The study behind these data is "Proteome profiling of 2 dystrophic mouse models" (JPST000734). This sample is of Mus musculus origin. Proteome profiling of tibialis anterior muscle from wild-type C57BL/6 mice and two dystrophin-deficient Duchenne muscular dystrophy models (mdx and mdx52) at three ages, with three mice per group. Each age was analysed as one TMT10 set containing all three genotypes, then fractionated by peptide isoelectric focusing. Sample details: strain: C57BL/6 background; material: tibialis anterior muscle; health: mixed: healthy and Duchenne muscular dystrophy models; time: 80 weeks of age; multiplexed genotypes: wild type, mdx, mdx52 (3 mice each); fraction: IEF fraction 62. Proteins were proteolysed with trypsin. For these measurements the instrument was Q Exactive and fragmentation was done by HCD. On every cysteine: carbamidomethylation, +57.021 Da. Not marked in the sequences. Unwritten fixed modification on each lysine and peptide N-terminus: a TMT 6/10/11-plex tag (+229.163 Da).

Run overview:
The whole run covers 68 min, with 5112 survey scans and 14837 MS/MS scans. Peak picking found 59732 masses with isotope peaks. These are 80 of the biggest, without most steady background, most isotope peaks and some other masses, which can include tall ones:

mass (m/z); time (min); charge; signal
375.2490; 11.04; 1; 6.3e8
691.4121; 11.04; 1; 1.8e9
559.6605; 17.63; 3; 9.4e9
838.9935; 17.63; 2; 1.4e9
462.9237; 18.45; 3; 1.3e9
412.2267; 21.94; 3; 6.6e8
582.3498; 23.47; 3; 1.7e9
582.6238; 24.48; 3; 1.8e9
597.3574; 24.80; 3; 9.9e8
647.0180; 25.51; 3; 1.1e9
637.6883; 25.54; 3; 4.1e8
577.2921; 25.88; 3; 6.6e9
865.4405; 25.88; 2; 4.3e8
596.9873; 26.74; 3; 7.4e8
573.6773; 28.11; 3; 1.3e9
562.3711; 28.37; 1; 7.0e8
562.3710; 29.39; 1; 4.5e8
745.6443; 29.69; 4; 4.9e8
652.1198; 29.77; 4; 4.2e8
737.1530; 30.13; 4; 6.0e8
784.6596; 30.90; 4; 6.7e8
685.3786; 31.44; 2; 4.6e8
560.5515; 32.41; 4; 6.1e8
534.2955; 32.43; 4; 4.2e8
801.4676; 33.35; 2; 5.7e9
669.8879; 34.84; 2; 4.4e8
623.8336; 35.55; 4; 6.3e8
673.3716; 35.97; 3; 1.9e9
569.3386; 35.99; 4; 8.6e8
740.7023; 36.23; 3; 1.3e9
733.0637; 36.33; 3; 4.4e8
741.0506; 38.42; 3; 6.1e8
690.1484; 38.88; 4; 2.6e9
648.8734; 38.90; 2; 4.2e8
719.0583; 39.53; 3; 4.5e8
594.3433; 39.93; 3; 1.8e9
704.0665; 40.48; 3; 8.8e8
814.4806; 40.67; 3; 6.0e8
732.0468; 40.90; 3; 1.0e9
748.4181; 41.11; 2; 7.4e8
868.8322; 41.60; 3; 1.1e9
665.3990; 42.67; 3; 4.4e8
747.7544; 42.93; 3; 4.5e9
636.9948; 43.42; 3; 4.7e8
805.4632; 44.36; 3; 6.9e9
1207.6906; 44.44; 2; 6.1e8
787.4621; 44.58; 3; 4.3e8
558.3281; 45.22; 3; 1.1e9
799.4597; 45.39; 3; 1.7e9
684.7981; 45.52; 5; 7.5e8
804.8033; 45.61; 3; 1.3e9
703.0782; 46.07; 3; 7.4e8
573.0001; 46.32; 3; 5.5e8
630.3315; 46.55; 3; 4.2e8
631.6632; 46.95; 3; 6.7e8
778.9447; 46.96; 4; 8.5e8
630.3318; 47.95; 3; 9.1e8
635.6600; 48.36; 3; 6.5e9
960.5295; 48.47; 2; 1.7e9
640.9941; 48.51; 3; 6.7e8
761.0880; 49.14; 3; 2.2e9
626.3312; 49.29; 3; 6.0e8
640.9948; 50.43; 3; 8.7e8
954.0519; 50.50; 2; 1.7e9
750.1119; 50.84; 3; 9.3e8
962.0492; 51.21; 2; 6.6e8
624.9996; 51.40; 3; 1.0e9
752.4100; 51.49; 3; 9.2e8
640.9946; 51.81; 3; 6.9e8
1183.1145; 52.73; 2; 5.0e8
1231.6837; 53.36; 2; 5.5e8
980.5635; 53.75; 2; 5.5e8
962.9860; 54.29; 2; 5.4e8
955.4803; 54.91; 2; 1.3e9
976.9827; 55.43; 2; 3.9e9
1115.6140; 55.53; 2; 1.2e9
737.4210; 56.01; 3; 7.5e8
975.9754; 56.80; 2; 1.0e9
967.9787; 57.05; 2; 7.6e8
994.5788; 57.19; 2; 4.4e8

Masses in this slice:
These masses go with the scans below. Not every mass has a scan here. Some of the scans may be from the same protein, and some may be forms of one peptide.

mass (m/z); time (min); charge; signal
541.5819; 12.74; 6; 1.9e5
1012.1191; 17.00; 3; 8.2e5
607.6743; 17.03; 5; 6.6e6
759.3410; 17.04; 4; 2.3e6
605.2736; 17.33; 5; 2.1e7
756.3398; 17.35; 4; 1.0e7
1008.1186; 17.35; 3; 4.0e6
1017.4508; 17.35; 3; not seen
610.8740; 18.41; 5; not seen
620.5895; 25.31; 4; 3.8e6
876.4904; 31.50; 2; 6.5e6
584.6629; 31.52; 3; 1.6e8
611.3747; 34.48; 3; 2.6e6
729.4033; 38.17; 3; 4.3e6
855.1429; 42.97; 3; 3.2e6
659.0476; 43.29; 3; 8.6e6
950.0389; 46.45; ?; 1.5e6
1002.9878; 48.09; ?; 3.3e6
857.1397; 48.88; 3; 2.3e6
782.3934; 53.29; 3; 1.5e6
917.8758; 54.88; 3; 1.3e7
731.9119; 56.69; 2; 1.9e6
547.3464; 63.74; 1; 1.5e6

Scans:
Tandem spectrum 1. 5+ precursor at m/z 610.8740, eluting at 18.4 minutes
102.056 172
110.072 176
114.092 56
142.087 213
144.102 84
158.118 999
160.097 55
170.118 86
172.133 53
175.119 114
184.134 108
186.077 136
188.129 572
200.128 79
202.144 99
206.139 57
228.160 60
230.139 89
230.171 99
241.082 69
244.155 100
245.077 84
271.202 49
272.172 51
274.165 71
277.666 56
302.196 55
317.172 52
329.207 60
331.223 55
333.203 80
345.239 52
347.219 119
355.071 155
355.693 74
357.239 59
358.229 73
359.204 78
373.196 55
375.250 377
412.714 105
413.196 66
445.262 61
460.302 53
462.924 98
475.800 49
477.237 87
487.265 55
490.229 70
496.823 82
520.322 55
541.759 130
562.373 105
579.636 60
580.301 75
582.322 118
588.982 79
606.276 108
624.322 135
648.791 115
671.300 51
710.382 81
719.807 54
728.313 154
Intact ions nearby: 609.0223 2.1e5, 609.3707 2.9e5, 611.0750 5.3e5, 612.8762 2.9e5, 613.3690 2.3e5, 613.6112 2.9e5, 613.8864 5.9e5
Peak labels: 175.12 y1; 272.17 y2; 359.20 y3; 487.27 y4; 624.32 y5; 490.23 y7++; 648.79 y10++; 358.23 b1; 445.26 b2; 582.32 b3; 710.38 b4; 355.69 b4++; 412.71 b5++; 477.24 b6++; 541.76 b7++; 606.28 b8++; 728.31 b10++; 719.81 b10-NH3++; 102.06 Imm-E; 110.07 Imm-H; 230.17 tag ion
Shortlist:
#1 QSHQNEEEEDEAVSTEHW[+31.9898]HQSPR, probability 0.85

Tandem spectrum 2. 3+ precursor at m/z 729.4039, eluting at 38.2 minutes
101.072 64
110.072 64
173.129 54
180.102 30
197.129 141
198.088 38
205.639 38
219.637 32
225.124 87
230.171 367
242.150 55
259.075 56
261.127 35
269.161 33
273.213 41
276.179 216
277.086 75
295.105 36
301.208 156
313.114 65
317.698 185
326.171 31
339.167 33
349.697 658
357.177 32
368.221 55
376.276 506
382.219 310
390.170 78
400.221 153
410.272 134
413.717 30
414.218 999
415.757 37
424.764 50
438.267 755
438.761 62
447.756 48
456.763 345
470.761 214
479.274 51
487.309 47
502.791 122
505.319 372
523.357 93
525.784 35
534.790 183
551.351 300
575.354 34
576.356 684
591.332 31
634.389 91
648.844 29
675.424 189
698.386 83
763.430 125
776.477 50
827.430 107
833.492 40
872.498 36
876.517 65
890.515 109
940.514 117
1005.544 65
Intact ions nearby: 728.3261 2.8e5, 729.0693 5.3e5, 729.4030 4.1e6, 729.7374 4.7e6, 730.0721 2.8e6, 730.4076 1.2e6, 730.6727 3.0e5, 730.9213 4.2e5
Peak labels: 376.28 y1; 505.32 y2; 576.36 y3; 675.42 y4; 776.48 y5; 833.49 y6; 890.52 y7; 1005.54 y8; 301.21 b1; 438.27 b2; 219.64 b2++; 551.35 b3; 276.18 b3++; 698.39 b4; 349.70 b4++; 827.43 b5; 414.22 b5++; 940.51 b6; 470.76 b6++; 534.79 b7++; 591.33 b8++; 648.84 b9++; 487.31 y2-H2O; 872.50 y7-H2O; 634.39 b4-CH4SO; 763.43 b5-CH4SO; 876.52 b6-CH4SO; 525.78 b7-H2O++; 273.21 a1; 410.27 a2; 523.36 a3; 242.15 internal IQ; 259.08 internal M[+15.9949]E-H2O; 261.13 internal IM[+15.9949]; 277.09 internal M[+15.9949]E; 357.18 internal QLN[+0.9840]; 390.17 internal IM[+15.9949]E; 101.07 Imm-Q; 110.07 Imm-H; 230.17 tag ion
Shortlist:
#1 AHIM[+15.9949]EIQLN[+0.9840]GGTVAEK, probability 0.99

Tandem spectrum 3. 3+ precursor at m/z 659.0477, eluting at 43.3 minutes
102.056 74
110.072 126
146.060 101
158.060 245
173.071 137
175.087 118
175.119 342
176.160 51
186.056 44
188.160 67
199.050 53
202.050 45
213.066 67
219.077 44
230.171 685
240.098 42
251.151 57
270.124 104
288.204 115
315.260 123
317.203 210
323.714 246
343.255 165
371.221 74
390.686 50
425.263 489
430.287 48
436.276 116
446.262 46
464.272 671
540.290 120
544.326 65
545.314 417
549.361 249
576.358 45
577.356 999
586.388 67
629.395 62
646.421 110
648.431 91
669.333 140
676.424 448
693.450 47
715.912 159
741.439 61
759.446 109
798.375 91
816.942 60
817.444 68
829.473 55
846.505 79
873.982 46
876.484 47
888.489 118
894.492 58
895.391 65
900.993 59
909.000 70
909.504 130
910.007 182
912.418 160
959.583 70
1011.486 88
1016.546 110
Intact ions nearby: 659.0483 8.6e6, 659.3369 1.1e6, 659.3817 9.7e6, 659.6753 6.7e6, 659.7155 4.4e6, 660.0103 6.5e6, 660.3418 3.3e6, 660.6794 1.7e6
Peak labels: 175.12 y1; 646.42 y4; 323.71 y4++; 846.51 y6; 959.58 y7; 544.33 y8++; 715.91 y11++; 816.94 y13++; 343.26 b1; 430.29 b2; 545.31 b3; 759.45 b5; 888.49 b6; 1016.55 b7; 629.40 y4-NH3; 829.47 y6-NH3; 741.44 b5-H2O; 315.26 a1; 102.06 Imm-E; 230.17 tag ion; 817.44 y13++ M+1
Shortlist:
#1 ISDLTEQIAEGGKR, probability 0.99

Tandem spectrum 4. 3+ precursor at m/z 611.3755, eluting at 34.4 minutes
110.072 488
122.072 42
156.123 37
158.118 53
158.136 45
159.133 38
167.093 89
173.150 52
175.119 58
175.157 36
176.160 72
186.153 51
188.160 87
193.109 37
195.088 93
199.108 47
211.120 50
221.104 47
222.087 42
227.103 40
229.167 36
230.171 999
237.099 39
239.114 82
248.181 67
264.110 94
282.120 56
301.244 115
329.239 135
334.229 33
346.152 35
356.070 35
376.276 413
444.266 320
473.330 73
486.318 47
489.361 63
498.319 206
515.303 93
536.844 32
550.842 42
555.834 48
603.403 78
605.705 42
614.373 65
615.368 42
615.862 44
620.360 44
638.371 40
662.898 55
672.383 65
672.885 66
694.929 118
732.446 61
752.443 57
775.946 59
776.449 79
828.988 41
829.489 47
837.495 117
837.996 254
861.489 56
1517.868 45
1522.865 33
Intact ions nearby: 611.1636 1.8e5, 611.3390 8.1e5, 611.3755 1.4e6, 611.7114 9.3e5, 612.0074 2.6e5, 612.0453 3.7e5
Peak labels: 376.28 y1; 489.36 y2; 603.40 y3; 732.45 y4; 861.49 y5; 694.93 y8++; 752.44 y9++; 329.24 b1; 444.27 b2; 515.30 b3; 614.37 b4; 486.32 b5++; 550.84 b6++; 672.38 b8++; 301.24 a1; 605.71 precursor-NH3+++; 230.17 tag ion; 672.89 b8++ M+1
Shortlist:
#1 VDAVKEENLK, probability 0.99

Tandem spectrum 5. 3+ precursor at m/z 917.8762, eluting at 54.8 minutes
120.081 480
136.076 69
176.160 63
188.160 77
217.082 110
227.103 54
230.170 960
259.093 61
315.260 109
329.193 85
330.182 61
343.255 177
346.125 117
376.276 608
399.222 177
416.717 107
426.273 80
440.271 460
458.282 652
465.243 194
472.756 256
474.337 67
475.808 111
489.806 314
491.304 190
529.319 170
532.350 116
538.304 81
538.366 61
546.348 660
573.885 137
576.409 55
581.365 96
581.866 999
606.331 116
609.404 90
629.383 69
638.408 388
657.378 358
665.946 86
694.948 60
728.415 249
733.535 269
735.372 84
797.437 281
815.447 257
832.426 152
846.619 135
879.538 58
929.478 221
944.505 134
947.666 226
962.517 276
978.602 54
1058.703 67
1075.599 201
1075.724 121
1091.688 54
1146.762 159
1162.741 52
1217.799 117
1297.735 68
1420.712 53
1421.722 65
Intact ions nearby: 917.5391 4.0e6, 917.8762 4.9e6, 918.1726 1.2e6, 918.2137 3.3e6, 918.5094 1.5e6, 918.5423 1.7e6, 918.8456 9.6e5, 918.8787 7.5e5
Peak labels: 376.28 y1; 733.54 y2; 846.62 y3; 947.67 y4; 474.34 y4++; 1075.72 y5; 538.37 y5++; 1146.76 y6; 573.89 y6++; 1217.80 y7; 609.40 y7++; 665.95 y8++; 343.26 b1; 458.28 b2; 529.32 b3; 657.38 b4; 728.42 b5; 815.45 b6; 962.52 b7; 1075.60 b8; 1420.71 b11; 1058.70 y5-NH3; 440.27 b2-H2O; 797.44 b6-H2O; 944.51 b7-H2O; 315.26 a1; 629.38 a4; 217.08 internal SE; 259.09 internal EE; 346.13 internal SEE; 120.08 Imm-F; 230.17 tag ion; 1421.72 b11 M+1
Shortlist:
#1 LDAQASFLSEELAAQTIKK with an M+1 precursor, probability 0.99

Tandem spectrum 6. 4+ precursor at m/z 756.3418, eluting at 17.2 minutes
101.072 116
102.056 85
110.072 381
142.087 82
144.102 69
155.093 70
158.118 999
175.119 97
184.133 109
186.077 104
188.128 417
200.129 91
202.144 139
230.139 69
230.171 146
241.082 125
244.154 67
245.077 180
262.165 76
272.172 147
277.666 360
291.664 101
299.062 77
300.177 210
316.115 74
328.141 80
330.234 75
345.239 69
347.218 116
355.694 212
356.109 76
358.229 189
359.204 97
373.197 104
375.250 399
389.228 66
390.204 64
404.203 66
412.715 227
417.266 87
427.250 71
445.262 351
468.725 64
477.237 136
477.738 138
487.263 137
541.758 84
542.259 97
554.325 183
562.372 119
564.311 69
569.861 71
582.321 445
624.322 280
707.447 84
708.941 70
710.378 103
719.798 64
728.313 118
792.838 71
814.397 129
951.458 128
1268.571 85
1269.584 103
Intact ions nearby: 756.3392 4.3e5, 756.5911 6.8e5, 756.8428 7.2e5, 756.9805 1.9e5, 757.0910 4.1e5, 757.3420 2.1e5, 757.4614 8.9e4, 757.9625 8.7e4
Relative to scan 1, the neutral mass is about 28.00 Da lighter. Shared peaks include that scan's b6++, b7++, b10++, y1, y2, y3, y4 and y5.
Peak labels: 175.12 y1; 272.17 y2; 359.20 y3; 487.26 y4; 624.32 y5; 814.40 y6; 951.46 y7; 1268.57 y10; 358.23 b1; 445.26 b2; 582.32 b3; 291.66 b3++; 710.38 b4; 355.69 b4++; 412.72 b5++; 477.24 b6++; 541.76 b7++; 728.31 b10++; 792.84 b11++; 427.25 b2-H2O; 564.31 b3-H2O; 404.20 b5-NH3++; 468.73 b6-NH3++; 719.80 b10-NH3++; 330.23 a1; 417.27 a2; 554.33 a3; 245.08 internal ED; 316.12 internal DEA; 328.14 internal HW[+3.9949]; 101.07 Imm-Q; 102.06 Imm-E; 110.07 Imm-H; 230.17 tag ion; 477.74 b6++ M+1; 542.26 b7++ M+1; 1269.58 y10 M+1
Shortlist:
#1 QSHQNEEEEDEAVSTEHW[+3.9949]HQSPR, probability 0.90

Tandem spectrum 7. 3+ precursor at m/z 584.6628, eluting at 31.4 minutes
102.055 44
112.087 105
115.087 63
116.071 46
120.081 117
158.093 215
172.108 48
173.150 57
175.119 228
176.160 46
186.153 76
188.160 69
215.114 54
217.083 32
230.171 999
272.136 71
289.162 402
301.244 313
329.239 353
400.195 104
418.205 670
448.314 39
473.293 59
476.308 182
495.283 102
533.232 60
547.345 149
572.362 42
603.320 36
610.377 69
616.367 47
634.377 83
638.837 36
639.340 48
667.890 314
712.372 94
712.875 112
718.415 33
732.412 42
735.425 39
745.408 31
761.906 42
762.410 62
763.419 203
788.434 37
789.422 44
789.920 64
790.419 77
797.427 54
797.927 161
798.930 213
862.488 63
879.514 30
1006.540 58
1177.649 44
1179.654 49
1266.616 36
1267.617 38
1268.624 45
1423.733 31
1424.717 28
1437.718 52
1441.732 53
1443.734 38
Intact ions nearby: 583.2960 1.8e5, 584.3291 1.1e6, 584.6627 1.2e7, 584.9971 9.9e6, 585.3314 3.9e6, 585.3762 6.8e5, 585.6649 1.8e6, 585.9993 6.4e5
Peak labels: 175.12 y1; 289.16 y3; 418.21 y4; 533.23 y5; 495.28 y7++; 603.32 y9++; 638.84 y10++; 1423.73 y11; 712.37 y11++; 329.24 b1; 476.31 b2; 547.35 b3; 634.38 b4; 763.42 b5; 862.49 b6; 610.38 b7++; 667.89 b8++; 732.41 b9++; 158.09 y1-NH3; 215.11 y2-NH3; 272.14 y3-NH3; 400.20 y4-H2O; 616.37 b4-H2O; 745.41 b5-H2O; 301.24 a1; 448.31 a2; 735.43 a5; 217.08 internal SE; 473.29 internal KD; 572.36 internal VKD; 102.06 Imm-E; 112.09 Imm-R-NH3; 120.08 Imm-F; 230.17 tag ion; 639.34 y10++ M+1; 712.88 y11++ M+1
Shortlist:
#1 VFASEVKDEGGR, probability 0.99

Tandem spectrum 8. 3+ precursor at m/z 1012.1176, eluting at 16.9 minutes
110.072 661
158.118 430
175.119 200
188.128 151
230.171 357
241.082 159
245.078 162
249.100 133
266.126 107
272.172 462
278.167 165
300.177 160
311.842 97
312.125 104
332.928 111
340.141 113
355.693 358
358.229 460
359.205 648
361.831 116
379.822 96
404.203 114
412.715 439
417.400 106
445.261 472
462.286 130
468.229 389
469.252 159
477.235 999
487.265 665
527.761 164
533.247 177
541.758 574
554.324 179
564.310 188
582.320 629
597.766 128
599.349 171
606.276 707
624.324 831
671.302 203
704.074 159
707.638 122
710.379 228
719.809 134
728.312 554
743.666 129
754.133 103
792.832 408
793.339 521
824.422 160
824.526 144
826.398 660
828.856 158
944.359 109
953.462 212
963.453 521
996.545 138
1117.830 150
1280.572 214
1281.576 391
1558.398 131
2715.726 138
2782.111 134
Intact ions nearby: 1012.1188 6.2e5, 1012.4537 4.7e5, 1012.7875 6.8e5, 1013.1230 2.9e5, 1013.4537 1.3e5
Relative to scan 6, the neutral mass is about 11.99 Da heavier. Shared peaks include scan 6's b7++, b10++, b11++, y1, y2, y3, y4 and y5. Moved by the same mass: scan 6's y6 to 826.40, y7 to 963.45, y10 to 1280.57.
Peak labels: 175.12 y1; 272.17 y2; 359.21 y3; 487.27 y4; 624.32 y5; 826.40 y6; 963.45 y7; 1280.57 y10; 358.23 b1; 445.26 b2; 582.32 b3; 710.38 b4; 355.69 b4++; 824.42 b5; 412.72 b5++; 953.46 b6; 477.24 b6++; 541.76 b7++; 606.28 b8++; 728.31 b10++; 792.83 b11++; 469.25 y4-H2O; 564.31 b3-H2O; 404.20 b5-NH3++; 468.23 b6-H2O++; 533.25 b7-NH3++; 597.77 b8-NH3++; 719.81 b10-NH3++; 554.32 a3; 245.08 internal ED; 266.13 internal HQ; 340.14 internal HW[+15.9949]; 110.07 Imm-H; 230.17 tag ion; 793.34 b11++ M+1
Shortlist:
#1 QSHQNEEEEDEAVSTEHW[+15.9949]HQSPR, probability 0.75

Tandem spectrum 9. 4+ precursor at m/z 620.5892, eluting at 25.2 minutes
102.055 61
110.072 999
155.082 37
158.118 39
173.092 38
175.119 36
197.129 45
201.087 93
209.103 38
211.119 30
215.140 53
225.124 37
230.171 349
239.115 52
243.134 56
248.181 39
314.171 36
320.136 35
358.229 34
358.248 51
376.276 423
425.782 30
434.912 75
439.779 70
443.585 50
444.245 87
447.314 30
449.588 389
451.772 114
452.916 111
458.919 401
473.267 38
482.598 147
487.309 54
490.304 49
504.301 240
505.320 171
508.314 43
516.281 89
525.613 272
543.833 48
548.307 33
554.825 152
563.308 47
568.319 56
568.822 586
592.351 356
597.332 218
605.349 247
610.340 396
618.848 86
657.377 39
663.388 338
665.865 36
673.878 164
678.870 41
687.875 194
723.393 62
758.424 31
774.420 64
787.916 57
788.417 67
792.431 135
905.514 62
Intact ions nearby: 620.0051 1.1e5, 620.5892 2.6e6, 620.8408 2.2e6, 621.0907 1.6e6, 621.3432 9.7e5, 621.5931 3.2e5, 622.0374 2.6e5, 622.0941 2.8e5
Peak labels: 376.28 y1; 505.32 y2; 592.35 y3; 663.39 y4; 792.43 y5; 905.51 y6; 358.23 b1; 358.25 b2++; 439.78 b3++; 504.30 b4++; 568.82 b5++; 687.88 b7++; 458.92 b7+++; 723.39 b8++; 482.60 b8+++; 787.92 b9++; 525.61 b9+++; 563.31 b10+++; 487.31 y2-H2O; 774.42 y5-H2O; 610.34 b6-H2O++; 678.87 b7-H2O++; 173.09 internal AE-CO; 201.09 internal AE; 209.10 internal HA; 211.12 internal TH-CO; 215.14 internal EL-CO; 225.12 internal EL-H2O; 239.12 internal TH; 243.13 internal EL; 314.17 internal AEL; 102.06 Imm-E; 110.07 Imm-H; 230.17 tag ion; 788.42 b9++ M+1
Shortlist:
#1 QKYEETHAELEASQ[+0.9840]K, probability 0.99

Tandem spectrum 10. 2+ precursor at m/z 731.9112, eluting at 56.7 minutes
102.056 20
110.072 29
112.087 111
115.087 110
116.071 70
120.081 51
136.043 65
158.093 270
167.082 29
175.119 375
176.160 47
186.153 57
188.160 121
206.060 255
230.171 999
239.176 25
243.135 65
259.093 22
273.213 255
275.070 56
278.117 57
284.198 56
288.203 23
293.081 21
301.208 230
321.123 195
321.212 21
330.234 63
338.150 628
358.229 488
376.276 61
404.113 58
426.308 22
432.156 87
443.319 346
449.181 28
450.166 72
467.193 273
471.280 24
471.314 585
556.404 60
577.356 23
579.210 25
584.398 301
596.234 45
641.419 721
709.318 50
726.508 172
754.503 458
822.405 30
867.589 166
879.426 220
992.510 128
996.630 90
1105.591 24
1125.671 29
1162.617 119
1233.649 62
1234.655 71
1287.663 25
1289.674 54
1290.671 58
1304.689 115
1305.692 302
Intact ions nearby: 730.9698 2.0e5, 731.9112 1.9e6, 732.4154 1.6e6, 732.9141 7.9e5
Peak labels: 175.12 y1; 338.15 y2; 467.19 y3; 596.23 y4; 709.32 y5; 822.41 y6; 879.43 y7; 992.51 y8; 1105.59 y9; 1162.62 y10; 301.21 b1; 358.23 b2; 471.31 b3; 584.40 b4; 641.42 b5; 754.50 b6; 867.59 b7; 996.63 b8; 1125.67 b9; 158.09 y1-NH3; 321.12 y2-NH3; 449.18 y3-H2O; 450.17 y3-NH3; 579.21 y4-NH3; 273.21 a1; 330.23 a2; 443.32 a3; 556.40 a4; 726.51 a6; 243.14 internal LE; 259.09 internal EE; 275.07 internal EM[+31.9898]-H2O; 284.20 internal GLL; 293.08 internal EM[+31.9898]; 102.06 Imm-E; 112.09 Imm-R-NH3; 230.17 tag ion
Shortlist:
#1 AGLLGLLEEM[+31.9898]R, probability 0.90

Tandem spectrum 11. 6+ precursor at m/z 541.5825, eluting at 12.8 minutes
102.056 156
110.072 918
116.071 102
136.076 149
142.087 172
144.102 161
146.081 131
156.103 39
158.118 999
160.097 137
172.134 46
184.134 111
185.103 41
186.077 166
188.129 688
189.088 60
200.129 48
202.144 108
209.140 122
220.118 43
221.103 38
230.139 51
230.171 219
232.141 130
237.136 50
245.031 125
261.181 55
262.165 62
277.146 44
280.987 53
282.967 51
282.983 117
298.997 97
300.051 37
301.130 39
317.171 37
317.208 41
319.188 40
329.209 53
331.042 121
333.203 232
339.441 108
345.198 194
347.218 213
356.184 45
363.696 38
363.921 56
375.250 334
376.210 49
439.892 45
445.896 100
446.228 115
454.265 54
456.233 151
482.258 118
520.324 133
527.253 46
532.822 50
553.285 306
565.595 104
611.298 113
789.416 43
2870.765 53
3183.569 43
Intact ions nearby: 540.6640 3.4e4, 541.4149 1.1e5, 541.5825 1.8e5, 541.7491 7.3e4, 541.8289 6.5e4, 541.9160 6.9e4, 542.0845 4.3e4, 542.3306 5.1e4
Peak labels: 232.14 y2; 185.10 y3++; 456.23 y4; 553.29 y5; 277.15 y5++; 789.42 y7; 345.20 b1; 482.26 b2; 611.30 b3; 445.90 b7+++; 527.25 b9+++; 565.60 b10+++; 454.27 a2; 102.06 Imm-E; 110.07 Imm-H; 136.08 Imm-Y; 230.17 tag ion; 446.23 b7+++ M+1
Shortlist:
#1 DHEHKDDEDDSEEDYHHVPSHGR with an M+1 precursor, probability 0.99

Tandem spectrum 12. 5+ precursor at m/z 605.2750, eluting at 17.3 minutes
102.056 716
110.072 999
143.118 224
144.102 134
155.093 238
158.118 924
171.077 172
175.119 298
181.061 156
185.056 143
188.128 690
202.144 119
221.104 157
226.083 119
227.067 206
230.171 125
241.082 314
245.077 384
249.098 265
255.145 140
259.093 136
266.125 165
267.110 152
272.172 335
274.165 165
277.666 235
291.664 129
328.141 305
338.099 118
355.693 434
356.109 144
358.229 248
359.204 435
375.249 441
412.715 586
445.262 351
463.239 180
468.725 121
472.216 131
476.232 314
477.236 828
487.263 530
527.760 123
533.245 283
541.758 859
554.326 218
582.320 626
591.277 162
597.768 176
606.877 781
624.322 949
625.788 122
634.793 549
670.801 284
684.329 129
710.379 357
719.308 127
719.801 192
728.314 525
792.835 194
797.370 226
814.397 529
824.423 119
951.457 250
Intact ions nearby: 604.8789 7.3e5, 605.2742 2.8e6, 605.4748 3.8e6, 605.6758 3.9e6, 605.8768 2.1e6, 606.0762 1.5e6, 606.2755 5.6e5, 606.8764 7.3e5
Same neutral mass as scan 6, in a different charge state and at about the same time. The peaks in common include scan 6's b11++, y1, y2, y3, y4, y5, y6 and y7.
Peak labels: 175.12 y1; 272.17 y2; 359.20 y3; 487.26 y4; 624.32 y5; 814.40 y6; 951.46 y7; 476.23 y7++; 591.28 y9++; 634.79 y10++; 684.33 y11++; 358.23 b1; 445.26 b2; 582.32 b3; 291.66 b3++; 710.38 b4; 355.69 b4++; 824.42 b5; 412.72 b5++; 477.24 b6++; 541.76 b7++; 670.80 b9++; 728.31 b10++; 792.84 b11++; 255.15 y2-NH3; 797.37 y6-NH3; 625.79 y10-H2O++; 468.73 b6-NH3++; 533.25 b7-NH3++; 597.77 b8-NH3++; 719.31 b10-H2O++; 719.80 b10-NH3++; 554.33 a3; 227.07 internal ED-H2O; 241.08 internal EE-H2O; 245.08 internal ED; 249.10 internal EH-H2O; 259.09 internal EE; 266.13 internal HQ; 267.11 internal EH; 328.14 internal HW[+3.9949]; 102.06 Imm-E; 110.07 Imm-H; 230.17 tag ion
Shortlist:
#1 QSHQNEEEEDEAVSTEHW[+3.9949]HQSPR, probability 0.90

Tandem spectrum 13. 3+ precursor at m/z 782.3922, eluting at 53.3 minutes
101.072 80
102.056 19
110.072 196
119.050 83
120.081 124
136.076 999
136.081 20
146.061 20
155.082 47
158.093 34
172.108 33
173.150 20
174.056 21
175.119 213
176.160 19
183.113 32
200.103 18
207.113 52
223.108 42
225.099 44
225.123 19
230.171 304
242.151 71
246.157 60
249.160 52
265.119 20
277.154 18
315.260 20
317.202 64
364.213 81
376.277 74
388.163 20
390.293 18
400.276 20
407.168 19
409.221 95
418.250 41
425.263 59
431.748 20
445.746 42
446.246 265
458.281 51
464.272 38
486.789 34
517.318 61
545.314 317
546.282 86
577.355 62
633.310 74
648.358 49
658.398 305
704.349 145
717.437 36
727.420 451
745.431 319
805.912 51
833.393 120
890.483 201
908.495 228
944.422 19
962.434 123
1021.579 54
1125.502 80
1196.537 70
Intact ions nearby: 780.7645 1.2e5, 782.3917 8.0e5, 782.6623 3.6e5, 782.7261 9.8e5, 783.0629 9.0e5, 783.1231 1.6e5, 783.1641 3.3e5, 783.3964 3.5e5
Peak labels: 175.12 y1; 246.16 y2; 409.22 y3; 546.28 y4; 633.31 y5; 704.35 y6; 833.39 y7; 962.43 y8; 1125.50 y9; 1196.54 y10; 317.20 b1; 446.25 b2; 545.31 b3; 658.40 b4; 745.43 b5; 908.50 b6; 1021.58 b7; 158.09 y1-NH3; 944.42 y8-H2O; 727.42 b5-H2O; 890.48 b6-H2O; 418.25 a2; 517.32 a3; 717.44 a5; 172.11 internal QA-CO; 200.10 internal QA; 225.10 internal SH; 242.15 internal LQ; 249.16 internal YL-CO; 277.15 internal YL; 388.16 internal SHY; 101.07 Imm-Q; 102.06 Imm-E; 110.07 Imm-H; 136.08 Imm-Y; 230.17 tag ion
Shortlist:
#1 SEVLSYLQAYEEASHYAR, probability 0.99

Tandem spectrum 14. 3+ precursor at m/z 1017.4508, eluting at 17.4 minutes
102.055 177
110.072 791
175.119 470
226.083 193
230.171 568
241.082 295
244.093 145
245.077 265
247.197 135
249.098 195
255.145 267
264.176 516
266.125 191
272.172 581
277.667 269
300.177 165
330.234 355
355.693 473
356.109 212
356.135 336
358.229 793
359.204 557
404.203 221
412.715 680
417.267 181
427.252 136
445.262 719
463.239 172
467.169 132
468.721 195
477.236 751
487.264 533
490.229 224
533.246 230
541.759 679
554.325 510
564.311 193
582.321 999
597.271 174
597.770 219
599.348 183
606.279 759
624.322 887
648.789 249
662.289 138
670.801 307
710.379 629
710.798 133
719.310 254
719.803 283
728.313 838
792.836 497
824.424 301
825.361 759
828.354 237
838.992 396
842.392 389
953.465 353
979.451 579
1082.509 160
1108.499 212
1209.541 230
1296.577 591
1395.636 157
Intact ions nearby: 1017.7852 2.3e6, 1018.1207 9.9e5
Same neutral mass as scan 1, at another charge. Shared peaks include that scan's b10++, y1, y2, y3, y4, y5, y7++ and y10++.
Peak labels: 175.12 y1; 272.17 y2; 359.20 y3; 487.26 y4; 624.32 y5; 842.39 y6; 979.45 y7; 490.23 y7++; 1108.50 y8; 1209.54 y9; 1296.58 y10; 648.79 y10++; 1395.64 y11; 358.23 b1; 445.26 b2; 582.32 b3; 710.38 b4; 355.69 b4++; 824.42 b5; 412.72 b5++; 953.47 b6; 477.24 b6++; 1082.51 b7; 541.76 b7++; 606.28 b8++; 670.80 b9++; 728.31 b10++; 792.84 b11++; 828.35 b12++; 255.15 y2-NH3; 825.36 y6-NH3; 427.25 b2-H2O; 564.31 b3-H2O; 404.20 b5-NH3++; 468.72 b6-NH3++; 533.25 b7-NH3++; 597.27 b8-H2O++; 597.77 b8-NH3++; 662.29 b9-NH3++; 719.31 b10-H2O++; 719.80 b10-NH3++; 330.23 a1; 417.27 a2; 554.33 a3; 226.08 internal NE-H2O; 244.09 internal NE; 245.08 internal ED; 266.13 internal HQ; 356.14 internal HW[+31.9898]; 102.06 Imm-E; 110.07 Imm-H; 230.17 tag ion
Shortlist:
#1 QSHQNEEEEDEAVSTEHW[+31.9898]HQSPR, probability 0.90

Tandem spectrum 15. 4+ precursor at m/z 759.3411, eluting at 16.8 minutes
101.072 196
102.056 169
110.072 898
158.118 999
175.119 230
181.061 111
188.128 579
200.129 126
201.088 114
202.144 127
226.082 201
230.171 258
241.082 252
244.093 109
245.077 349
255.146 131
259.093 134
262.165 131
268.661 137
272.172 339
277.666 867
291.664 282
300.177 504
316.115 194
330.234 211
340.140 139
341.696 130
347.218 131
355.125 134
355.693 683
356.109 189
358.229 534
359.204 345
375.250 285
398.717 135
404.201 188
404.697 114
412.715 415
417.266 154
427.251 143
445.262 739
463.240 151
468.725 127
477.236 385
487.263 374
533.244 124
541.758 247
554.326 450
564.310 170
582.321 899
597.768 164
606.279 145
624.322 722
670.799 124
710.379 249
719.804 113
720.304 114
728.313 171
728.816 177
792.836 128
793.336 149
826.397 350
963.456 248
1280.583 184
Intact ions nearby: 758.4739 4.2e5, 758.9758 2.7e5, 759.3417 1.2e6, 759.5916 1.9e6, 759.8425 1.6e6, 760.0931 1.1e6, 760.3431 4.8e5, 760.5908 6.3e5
Relative to scan 12, the neutral mass is about 12.00 Da heavier. Shared peaks include scan 12's b9++, b10++, b11++, y1, y2, y3, y4 and y5. Shifted by that mass: scan 12's y6 to 826.40, y7 to 963.46.
Peak labels: 175.12 y1; 272.17 y2; 359.20 y3; 487.26 y4; 624.32 y5; 826.40 y6; 963.46 y7; 1280.58 y10; 358.23 b1; 445.26 b2; 582.32 b3; 291.66 b3++; 710.38 b4; 355.69 b4++; 412.72 b5++; 477.24 b6++; 541.76 b7++; 606.28 b8++; 670.80 b9++; 728.31 b10++; 792.84 b11++; 255.15 y2-NH3; 404.70 y6-H2O++; 427.25 b2-H2O; 564.31 b3-H2O; 404.20 b5-NH3++; 468.73 b6-NH3++; 533.24 b7-NH3++; 597.77 b8-NH3++; 719.80 b10-NH3++; 330.23 a1; 417.27 a2; 554.33 a3; 201.09 internal EA; 226.08 internal NE-H2O; 241.08 internal EE-H2O; 244.09 internal NE; 245.08 internal ED; 259.09 internal EE; 316.12 internal DEA; 340.14 internal HW[+15.9949]; 101.07 Imm-Q; 102.06 Imm-E; 110.07 Imm-H; 230.17 tag ion; 720.30 b10-NH3++ M+1; 728.82 b10++ M+1; 793.34 b11++ M+1
Shortlist:
#1 QSHQNEEEEDEAVSTEHW[+15.9949]HQSPR, probability 0.90

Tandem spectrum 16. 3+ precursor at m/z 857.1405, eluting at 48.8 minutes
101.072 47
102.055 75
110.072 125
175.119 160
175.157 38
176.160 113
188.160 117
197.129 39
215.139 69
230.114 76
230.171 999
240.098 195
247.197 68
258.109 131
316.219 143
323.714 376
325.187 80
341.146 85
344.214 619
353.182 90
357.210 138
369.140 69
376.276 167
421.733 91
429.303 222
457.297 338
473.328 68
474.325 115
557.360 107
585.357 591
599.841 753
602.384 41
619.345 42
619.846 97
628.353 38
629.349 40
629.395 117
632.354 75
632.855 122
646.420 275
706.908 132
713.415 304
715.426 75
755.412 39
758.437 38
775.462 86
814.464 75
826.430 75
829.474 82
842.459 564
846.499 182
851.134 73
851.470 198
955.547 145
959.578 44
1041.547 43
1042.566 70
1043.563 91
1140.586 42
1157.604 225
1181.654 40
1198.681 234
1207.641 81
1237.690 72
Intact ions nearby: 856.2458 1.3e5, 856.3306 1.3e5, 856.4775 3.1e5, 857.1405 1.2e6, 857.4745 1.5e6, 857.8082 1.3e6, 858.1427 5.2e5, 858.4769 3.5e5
Against scan 3, this peptide measures about 594.28 Da heavier. Shared peaks include scan 3's y1, y4, y4++, y6 and y7.
Peak labels: 175.12 y1; 646.42 y4; 323.71 y4++; 775.46 y5; 846.50 y6; 959.58 y7; 1198.68 y9; 599.84 y9++; 706.91 y11++; 344.21 b1; 457.30 b2; 585.36 b3; 713.42 b4; 842.46 b5; 955.55 b6; 1042.57 b7; 1157.60 b8; 629.40 y4-NH3; 758.44 y5-NH3; 829.47 y6-NH3; 1181.65 y9-NH3; 755.41 y12-H2O++; 316.22 a1; 429.30 a2; 557.36 a3; 814.46 a5; 851.13 precursor-H2O+++; 851.47 precursor-NH3+++; 197.13 internal LT-H2O; 215.14 internal LT; 230.11 internal QE-CO; 240.10 internal E[-18.0106]Q; 258.11 internal QE; 341.15 internal TE[-18.0106]Q; 353.18 internal E[-18.0106]QI; 101.07 Imm-Q; 102.06 Imm-E; 230.17 tag ion; 1043.56 b7 M+1
Shortlist:
#1 NLQQEISDLTE[-18.0106]QIAEGGKR, probability 0.85

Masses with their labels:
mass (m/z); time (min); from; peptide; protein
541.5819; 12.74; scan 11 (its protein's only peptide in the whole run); DHEHKDDEDDSEEDYHHVPSHGR with an M+1 precursor; Hrc (rests on one peptide)
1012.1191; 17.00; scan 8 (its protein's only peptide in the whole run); QSHQNEEEEDEAVSTEHW[+15.9949]HQSPR (uncertain); Hrc, if the peptide is right (rests on one peptide)
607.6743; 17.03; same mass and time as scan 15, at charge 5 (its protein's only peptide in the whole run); QSHQNEEEEDEAVSTEHW[+15.9949]HQSPR; Hrc (rests on one peptide)
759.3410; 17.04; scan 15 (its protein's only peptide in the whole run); QSHQNEEEEDEAVSTEHW[+15.9949]HQSPR; Hrc (rests on one peptide)
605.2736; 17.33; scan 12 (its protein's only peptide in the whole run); QSHQNEEEEDEAVSTEHW[+3.9949]HQSPR; Hrc (rests on one peptide)
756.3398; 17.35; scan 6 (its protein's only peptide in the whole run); QSHQNEEEEDEAVSTEHW[+3.9949]HQSPR; Hrc (rests on one peptide)
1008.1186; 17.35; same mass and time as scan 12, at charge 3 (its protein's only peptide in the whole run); QSHQNEEEEDEAVSTEHW[+3.9949]HQSPR; Hrc (rests on one peptide)
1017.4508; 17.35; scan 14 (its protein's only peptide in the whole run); QSHQNEEEEDEAVSTEHW[+31.9898]HQSPR; Hrc (rests on one peptide)
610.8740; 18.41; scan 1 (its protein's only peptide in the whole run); QSHQNEEEEDEAVSTEHW[+31.9898]HQSPR; Hrc (rests on one peptide)
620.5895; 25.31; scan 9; QKYEETHAELEASQ[+0.9840]K; Myh1 (or a close relative)
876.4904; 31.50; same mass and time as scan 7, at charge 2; VFASEVKDEGGR; Ampd1
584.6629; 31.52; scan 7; VFASEVKDEGGR; Ampd1
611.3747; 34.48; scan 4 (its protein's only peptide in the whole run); VDAVKEENLK; Scoc (rests on one peptide)
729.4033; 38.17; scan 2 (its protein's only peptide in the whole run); AHIM[+15.9949]EIQLN[+0.9840]GGTVAEK; Rpl3l (rests on one peptide)
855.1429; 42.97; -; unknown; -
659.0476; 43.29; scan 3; ISDLTEQIAEGGKR; Myh1 (or a close relative)
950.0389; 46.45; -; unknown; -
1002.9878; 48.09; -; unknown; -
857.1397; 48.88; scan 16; NLQQEISDLTE[-18.0106]QIAEGGKR; Myh1 (or a close relative)
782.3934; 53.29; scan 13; SEVLSYLQAYEEASHYAR; Smyd1
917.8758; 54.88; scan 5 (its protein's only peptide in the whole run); LDAQASFLSEELAAQTIKK with an M+1 precursor; Itih1 (rests on one peptide)
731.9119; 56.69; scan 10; AGLLGLLEEM[+31.9898]R; Myh1 (or a close relative)
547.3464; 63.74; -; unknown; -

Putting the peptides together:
- Scans 1, 6, 11, 12, 14 and 15: 2 peptides of Histidine rich calcium binding protein (Hrc, G5E8J6). These scans cover residues 366-411 of its 738 residues. Scan 8 may belong here too.
- Scans 3, 9, 10 and 16: 4 peptides of Myosin-1 (Myh1, Q5SX40). These scans cover residues 774-784, 1465-1479 and 1511-1529 of its 1942 residues. Each could also come from a close relative.